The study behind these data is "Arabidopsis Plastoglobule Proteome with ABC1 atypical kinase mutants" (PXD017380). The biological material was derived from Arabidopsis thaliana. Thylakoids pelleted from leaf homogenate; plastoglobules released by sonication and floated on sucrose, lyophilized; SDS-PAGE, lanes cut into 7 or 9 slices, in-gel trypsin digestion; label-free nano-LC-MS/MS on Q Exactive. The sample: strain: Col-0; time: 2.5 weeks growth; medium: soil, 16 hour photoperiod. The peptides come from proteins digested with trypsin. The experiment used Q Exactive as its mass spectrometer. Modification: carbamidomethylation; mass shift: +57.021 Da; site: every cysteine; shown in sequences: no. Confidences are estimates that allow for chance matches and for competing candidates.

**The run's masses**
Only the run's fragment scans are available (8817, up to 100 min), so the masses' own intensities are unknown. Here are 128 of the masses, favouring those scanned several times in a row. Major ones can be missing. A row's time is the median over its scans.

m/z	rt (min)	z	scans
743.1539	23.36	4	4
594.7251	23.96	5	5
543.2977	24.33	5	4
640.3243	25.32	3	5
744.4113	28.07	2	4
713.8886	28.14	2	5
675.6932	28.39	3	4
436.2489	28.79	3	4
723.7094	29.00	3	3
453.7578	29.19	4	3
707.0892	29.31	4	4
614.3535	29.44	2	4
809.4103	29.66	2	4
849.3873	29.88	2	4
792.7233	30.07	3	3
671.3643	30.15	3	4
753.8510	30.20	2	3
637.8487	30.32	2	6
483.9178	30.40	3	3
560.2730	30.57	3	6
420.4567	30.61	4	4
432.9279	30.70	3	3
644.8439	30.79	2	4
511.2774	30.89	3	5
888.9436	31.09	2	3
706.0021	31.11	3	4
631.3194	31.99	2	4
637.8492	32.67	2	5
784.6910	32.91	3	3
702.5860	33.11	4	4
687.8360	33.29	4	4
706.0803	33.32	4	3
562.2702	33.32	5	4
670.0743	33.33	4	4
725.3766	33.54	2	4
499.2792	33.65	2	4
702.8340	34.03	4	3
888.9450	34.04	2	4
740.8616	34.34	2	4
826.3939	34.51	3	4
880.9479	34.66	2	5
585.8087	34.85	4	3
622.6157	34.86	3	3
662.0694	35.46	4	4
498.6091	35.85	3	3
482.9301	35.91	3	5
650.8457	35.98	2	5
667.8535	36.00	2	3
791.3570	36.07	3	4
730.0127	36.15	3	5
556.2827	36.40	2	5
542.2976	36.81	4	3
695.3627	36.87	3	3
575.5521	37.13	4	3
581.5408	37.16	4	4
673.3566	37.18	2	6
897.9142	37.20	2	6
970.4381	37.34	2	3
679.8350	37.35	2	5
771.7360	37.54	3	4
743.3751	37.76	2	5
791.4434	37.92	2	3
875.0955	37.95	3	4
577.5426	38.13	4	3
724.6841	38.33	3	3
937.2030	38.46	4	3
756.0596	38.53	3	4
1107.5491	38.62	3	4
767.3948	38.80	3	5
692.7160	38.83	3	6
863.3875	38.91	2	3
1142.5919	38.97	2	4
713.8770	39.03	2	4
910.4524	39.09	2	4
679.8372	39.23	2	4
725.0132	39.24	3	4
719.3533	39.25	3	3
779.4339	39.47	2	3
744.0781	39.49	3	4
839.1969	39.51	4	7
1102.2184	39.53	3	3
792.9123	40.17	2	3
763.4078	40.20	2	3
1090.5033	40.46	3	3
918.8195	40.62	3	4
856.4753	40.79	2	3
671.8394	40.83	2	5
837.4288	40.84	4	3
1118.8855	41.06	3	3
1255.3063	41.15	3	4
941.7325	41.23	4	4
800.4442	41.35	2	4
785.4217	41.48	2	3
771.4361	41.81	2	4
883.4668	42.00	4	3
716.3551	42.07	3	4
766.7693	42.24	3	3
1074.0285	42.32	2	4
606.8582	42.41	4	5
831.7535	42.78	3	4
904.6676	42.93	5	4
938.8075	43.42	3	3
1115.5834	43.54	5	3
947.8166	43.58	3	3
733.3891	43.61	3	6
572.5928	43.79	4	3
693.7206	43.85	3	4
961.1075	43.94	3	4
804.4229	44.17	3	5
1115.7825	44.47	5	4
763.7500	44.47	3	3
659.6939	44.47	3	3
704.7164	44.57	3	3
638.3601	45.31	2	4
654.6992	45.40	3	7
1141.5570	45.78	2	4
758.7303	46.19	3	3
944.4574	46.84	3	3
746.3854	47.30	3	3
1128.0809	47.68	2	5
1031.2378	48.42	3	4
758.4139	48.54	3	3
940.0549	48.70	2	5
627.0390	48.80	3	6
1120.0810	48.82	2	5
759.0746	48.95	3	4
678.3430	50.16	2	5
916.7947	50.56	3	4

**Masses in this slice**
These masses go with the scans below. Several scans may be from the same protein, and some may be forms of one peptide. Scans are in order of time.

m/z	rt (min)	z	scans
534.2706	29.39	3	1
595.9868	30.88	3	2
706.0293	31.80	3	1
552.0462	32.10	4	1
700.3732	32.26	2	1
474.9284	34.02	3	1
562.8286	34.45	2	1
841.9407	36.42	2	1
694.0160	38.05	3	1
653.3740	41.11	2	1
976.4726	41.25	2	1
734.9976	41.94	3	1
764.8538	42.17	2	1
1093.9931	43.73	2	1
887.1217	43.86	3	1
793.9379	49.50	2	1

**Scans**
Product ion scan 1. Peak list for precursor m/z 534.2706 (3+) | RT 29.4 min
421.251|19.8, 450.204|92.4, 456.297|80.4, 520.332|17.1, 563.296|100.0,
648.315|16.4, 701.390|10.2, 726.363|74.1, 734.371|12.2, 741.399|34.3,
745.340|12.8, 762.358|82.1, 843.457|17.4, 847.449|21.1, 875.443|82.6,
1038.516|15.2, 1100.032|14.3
Likeliest peptide: AVHPNENLYISGMR
Estimated confidence: highly likely
Source protein: RING-type E3 ubiquitin transferase (At1g52780, F4IEK8)
Ions assigned:
- 563.296: y5
- 875.443: b8
- 762.358: b7
- 726.363: y6
- 847.449: a8
- 648.315: b6
- 1038.516: b9
- 745.340: b7-NH3

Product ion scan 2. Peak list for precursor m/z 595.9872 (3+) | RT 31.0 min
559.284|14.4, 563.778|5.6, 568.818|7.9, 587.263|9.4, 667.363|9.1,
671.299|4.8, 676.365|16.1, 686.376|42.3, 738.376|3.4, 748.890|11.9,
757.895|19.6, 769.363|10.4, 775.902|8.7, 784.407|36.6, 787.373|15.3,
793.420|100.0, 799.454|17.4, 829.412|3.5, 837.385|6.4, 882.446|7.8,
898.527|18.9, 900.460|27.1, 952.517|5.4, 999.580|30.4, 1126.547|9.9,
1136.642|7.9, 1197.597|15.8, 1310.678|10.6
Likeliest peptide: TVAYTNHTVLPEALEK
Estimated confidence: almost certain
Source protein: Alpha-glucan phosphorylase 2, cytosolic (PHS2, Q9SD76) (or a close relative)
Ions assigned:
- 793.420: y14++
- 686.376: y6
- 784.407: y14-H2O++
- 999.580: y9
- 757.895: y13++
- 898.527: y8
- 799.454: y7
- 676.365: y12++
- 787.373: b7
- 748.890: y13-H2O++
- 769.363: b7-H2O
- 667.363: y12-H2O++
- 1136.642: y10
- 568.818: y10++

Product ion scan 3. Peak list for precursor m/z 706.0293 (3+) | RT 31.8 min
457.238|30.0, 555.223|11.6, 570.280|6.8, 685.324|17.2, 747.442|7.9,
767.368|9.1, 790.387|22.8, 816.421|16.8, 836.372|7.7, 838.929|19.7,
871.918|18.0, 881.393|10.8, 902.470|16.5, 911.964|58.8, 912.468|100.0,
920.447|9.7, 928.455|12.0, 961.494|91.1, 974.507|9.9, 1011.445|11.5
Likeliest peptide: GHVFEEMQRPGTPLYNIK
Estimated confidence: highly likely
Source protein: Elongation factor 2 (LOS1, Q9ASR1)
Ions assigned:
- 912.468: y15++ 13C
- 961.494: y16++
- 911.964: y15++
- 790.387: b14++
- 871.918: b15++
- 685.324: b12++
- 747.442: y6

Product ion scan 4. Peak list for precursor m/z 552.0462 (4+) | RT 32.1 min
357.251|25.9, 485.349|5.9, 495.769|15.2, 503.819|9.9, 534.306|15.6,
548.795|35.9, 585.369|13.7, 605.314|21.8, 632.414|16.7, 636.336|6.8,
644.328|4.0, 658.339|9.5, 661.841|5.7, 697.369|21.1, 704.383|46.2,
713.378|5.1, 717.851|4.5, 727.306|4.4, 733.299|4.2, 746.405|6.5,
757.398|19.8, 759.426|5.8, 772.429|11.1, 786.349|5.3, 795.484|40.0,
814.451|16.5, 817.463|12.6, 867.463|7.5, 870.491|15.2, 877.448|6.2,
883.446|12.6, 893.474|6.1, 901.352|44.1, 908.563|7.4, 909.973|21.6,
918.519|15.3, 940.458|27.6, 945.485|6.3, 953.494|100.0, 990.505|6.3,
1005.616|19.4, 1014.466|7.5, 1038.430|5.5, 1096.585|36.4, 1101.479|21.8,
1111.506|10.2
Likeliest peptide: VSISSNRPEDDPLYFKPIK
Estimated confidence: highly likely
Source protein: RING-type E3 ubiquitin transferase (At1g52780, F4IEK8)
Ions assigned:
- 953.494: y16++
- 795.484: y6
- 357.251: y3
- 909.973: y15++
- 1005.616: y8
- 632.414: y5
- 908.563: y7
- 485.349: y4

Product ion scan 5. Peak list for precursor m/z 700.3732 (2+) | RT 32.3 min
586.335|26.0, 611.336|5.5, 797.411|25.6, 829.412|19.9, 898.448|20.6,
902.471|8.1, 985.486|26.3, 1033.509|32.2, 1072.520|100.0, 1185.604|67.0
Likeliest peptide: TLLSSTGETISYK
Estimated confidence: almost certain
Source protein: Monodehydroascorbate reductase 4, peroxisomal (MDAR4, Q9LK94)
Ions assigned:
- 1072.520: y10
- 1185.604: y11
- 985.486: y9
- 797.411: y7
- 898.448: y8
- 611.336: y5

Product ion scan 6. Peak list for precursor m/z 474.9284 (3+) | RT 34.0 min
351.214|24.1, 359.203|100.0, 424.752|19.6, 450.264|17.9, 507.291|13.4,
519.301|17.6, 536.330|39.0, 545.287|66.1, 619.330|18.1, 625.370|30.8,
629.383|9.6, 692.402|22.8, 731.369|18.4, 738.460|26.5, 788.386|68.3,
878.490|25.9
Likeliest peptide: GKPPGVVGWWPSR
Estimated confidence: highly likely
Source protein: Alpha-amylase 3, chloroplastic (AMY3, Q94A41)
Ions assigned:
- 359.203: y3
- 788.386: y6
- 545.287: y4
- 878.490: b9
- 692.402: b8
- 731.369: y5
- 619.330: y11++
- 519.301: b6-NH3
- 507.291: PPGVVG internal

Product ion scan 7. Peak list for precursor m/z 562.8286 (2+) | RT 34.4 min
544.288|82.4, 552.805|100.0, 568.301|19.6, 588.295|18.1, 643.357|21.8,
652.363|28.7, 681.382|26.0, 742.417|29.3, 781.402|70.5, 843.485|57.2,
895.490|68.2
Likeliest peptide: APLTVVPNWK
Estimated confidence: highly likely
Source protein: RING-type E3 ubiquitin transferase (At1g52780, F4IEK8)
Ions assigned:
- 544.288: y4
- 843.485: y7
- 742.417: y6
- 643.357: y5

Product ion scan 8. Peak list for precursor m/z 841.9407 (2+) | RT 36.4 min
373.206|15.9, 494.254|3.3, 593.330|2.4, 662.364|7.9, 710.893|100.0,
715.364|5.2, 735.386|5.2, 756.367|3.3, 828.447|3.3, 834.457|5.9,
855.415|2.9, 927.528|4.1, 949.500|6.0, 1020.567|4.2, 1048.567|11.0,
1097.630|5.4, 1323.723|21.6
Likeliest peptide: FDPPEGIVIENVPEK
Estimated confidence: almost certain
Source protein: L-ascorbate peroxidase T, chloroplastic (APXT, Q42593)
Ions assigned:
- 710.893: y13++
- 1323.723: y12
- 373.206: y3
- 662.364: y12++
- 1097.630: y10
- 715.364: y6
- 927.528: y8
- 828.447: y7
- 756.367: b7
- 855.415: b8
- 593.330: PPEGIV internal

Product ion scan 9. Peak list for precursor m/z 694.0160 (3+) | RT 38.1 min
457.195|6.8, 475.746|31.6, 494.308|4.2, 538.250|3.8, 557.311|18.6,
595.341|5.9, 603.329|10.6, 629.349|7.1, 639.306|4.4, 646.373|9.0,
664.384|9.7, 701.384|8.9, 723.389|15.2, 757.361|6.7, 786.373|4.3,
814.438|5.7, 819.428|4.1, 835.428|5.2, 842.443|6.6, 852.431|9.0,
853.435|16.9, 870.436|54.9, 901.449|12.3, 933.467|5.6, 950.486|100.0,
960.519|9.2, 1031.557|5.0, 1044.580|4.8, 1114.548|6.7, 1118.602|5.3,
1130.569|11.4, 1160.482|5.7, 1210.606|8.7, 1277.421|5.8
Likeliest peptide: KWEIPSEPYPEETSLFK
Estimated confidence: highly likely
Source protein: Alpha-amylase 3, chloroplastic (AMY3, Q94A41)
Ions assigned:
- 950.486: y8
- 870.436: b7
- 475.746: y8++
- 557.311: b4
- 853.435: y7
- 723.389: b6-H2O
- 852.431: b7-H2O
- 1210.606: y10
- 457.195: PEET internal
- 842.443: a7
- 595.341: y5
- 933.467: y8-NH3
- 835.428: y7-H2O

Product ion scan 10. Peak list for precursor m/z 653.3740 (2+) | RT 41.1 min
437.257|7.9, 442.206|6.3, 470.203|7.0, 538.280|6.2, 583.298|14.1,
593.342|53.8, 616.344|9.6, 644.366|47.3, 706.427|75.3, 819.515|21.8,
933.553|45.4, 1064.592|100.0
Likeliest peptide: QLMNILGVVYR
Estimated confidence: almost certain
Source protein: Alpha-glucan phosphorylase 2, cytosolic (PHS2, Q9SD76)
Ions assigned:
- 1064.592: y9
- 706.427: y6
- 593.342: y5
- 644.366: precursor-H2O++
- 933.553: y8
- 819.515: y7
- 583.298: b5-NH3
- 437.257: y3
- 470.203: b4-NH3

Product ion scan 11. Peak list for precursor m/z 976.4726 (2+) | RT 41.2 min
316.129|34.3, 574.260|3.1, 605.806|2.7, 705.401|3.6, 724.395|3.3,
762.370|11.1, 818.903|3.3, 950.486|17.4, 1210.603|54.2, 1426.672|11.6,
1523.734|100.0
Likeliest peptide: WEIPSEPYPEETSLFK
Estimated confidence: highly likely
Source protein: Alpha-amylase 3, chloroplastic (AMY3, Q94A41)
Ions assigned:
- 1523.734: y13
- 1210.603: y10
- 316.129: b2
- 950.486: y8
- 1426.672: y12
- 762.370: y13++
- 724.395: y6
- 818.903: y14++
- 605.806: y10++

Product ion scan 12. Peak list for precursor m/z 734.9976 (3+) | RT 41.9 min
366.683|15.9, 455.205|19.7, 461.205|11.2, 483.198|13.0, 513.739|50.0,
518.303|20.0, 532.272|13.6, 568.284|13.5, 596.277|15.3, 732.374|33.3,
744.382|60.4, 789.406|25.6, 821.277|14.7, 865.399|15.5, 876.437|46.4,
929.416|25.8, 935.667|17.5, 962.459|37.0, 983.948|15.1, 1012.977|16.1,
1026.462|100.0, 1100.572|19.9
Likeliest peptide: GDYFLVGYDFPSYM(ox)DAQAK
Estimated confidence: about even
Source protein: Alpha-glucan phosphorylase 2, cytosolic (PHS2, Q9SD76), if the peptide is right
Ions assigned:
- 1026.462: y9
- 513.739: y9++
- 929.416: y8
- 596.277: b5
- 532.272: y5
- 568.284: a5
- 483.198: b4

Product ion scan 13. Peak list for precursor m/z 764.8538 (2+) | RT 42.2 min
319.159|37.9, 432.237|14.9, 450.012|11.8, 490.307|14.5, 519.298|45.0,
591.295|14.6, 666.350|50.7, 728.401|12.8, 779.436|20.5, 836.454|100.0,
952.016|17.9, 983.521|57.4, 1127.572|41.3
Likeliest peptide: DDGNGSFGLFSLDGK
Estimated confidence: almost certain
Source protein: Alpha-amylase 3, chloroplastic (AMY3, Q94A41)
Ions assigned:
- 836.454: y8
- 983.521: y9
- 666.350: y6
- 1127.572: y11
- 319.159: y3
- 779.436: y7
- 432.237: y4

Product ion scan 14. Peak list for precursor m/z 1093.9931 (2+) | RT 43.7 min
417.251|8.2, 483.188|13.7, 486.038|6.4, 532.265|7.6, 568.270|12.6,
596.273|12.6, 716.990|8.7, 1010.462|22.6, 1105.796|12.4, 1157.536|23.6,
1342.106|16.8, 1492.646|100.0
Likeliest peptide: GDYFLVGYDFPSYMDAQAK
Estimated confidence: highly likely
Source protein: Alpha-glucan phosphorylase 2, cytosolic (PHS2, Q9SD76)
Ions assigned:
- 1492.646: y13
- 1157.536: y10
- 1010.462: y9
- 483.188: b4
- 596.273: b5
- 417.251: y4

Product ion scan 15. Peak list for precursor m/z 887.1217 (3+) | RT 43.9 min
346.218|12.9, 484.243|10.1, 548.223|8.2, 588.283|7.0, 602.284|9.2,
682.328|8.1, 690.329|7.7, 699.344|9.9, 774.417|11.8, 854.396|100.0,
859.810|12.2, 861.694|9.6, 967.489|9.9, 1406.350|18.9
Likeliest peptide: VVFVPNYNVTVAEM(ox)LIPGSELSQH
Estimated confidence: about even
Lower-ranked matches: VVFVP(ox)NYNVTVAEMLIPGSELSQH - less likely
The site of the modification is ambiguous.
Source protein: Alpha-glucan phosphorylase 2, cytosolic (PHS2, Q9SD76), if the peptide is right
Ions assigned (first sequence):
- 854.396: y8
- 346.218: b3
- 484.243: y4
- 967.489: y9
- 682.328: y6-H2O

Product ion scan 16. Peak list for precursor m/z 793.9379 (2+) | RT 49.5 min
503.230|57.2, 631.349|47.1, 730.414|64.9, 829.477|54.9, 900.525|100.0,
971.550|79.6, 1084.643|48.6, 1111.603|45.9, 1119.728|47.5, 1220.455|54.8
Likeliest peptide: (pyro)-QFFPLAAVVGQEGIK
Estimated confidence: highly likely
Source protein: Magnesium-chelatase subunit ChlD, chloroplastic (CHLD, Q9SJE1)
Ions assigned:
- 900.525: y9
- 971.550: y10
- 730.414: y7
- 503.230: b4
- 829.477: y8
- 1084.643: y11
- 631.349: y6

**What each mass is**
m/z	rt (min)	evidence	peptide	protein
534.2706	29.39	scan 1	AVHPNENLYISGMR	RING-type E3 ubiquitin transferase (F4IEK8)
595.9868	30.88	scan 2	TVAYTNHTVLPEALEK	PHS2 (or a close relative)
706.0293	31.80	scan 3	GHVFEEMQRPGTPLYNIK	LOS1
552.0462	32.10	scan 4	VSISSNRPEDDPLYFKPIK	RING-type E3 ubiquitin transferase (F4IEK8)
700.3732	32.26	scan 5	TLLSSTGETISYK	MDAR4
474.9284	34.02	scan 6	GKPPGVVGWWPSR	AMY3
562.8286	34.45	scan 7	APLTVVPNWK	RING-type E3 ubiquitin transferase (F4IEK8)
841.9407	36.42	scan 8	FDPPEGIVIENVPEK	APXT
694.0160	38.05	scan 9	KWEIPSEPYPEETSLFK	AMY3
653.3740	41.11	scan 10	QLMNILGVVYR	PHS2
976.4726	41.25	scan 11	WEIPSEPYPEETSLFK	AMY3
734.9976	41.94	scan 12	GDYFLVGYDFPSYM(ox)DAQAK (uncertain)	PHS2, if the peptide is right
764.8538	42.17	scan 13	DDGNGSFGLFSLDGK	AMY3
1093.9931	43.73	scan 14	GDYFLVGYDFPSYMDAQAK	PHS2
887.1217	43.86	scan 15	VVFVPNYNVTVAEM(ox)LIPGSELSQH (uncertain)	PHS2, if the peptide is right
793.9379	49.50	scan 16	(pyro)-QFFPLAAVVGQEGIK	CHLD

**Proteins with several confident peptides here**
- Scans 1, 4 and 7: 3 peptides of RING-type E3 ubiquitin transferase (At1g52780, F4IEK8). These scans cover residues 329-338, 398-411 and 701-719 of its 1059 residues.
- Scans 2, 10 and 14: 3 peptides of Alpha-glucan phosphorylase 2, cytosolic (PHS2, Q9SD76). These scans cover residues 373-388, 580-590 and 776-794 of its 841 residues. 1 of the peptides could also come from a close relative. Scans 12 and 15 may belong here too.
- Scans 6, 9, 11 and 13: 4 peptides of Alpha-amylase 3, chloroplastic (AMY3, Q94A41). These scans cover residues 316-332, 344-358 and 753-765 of its 887 residues.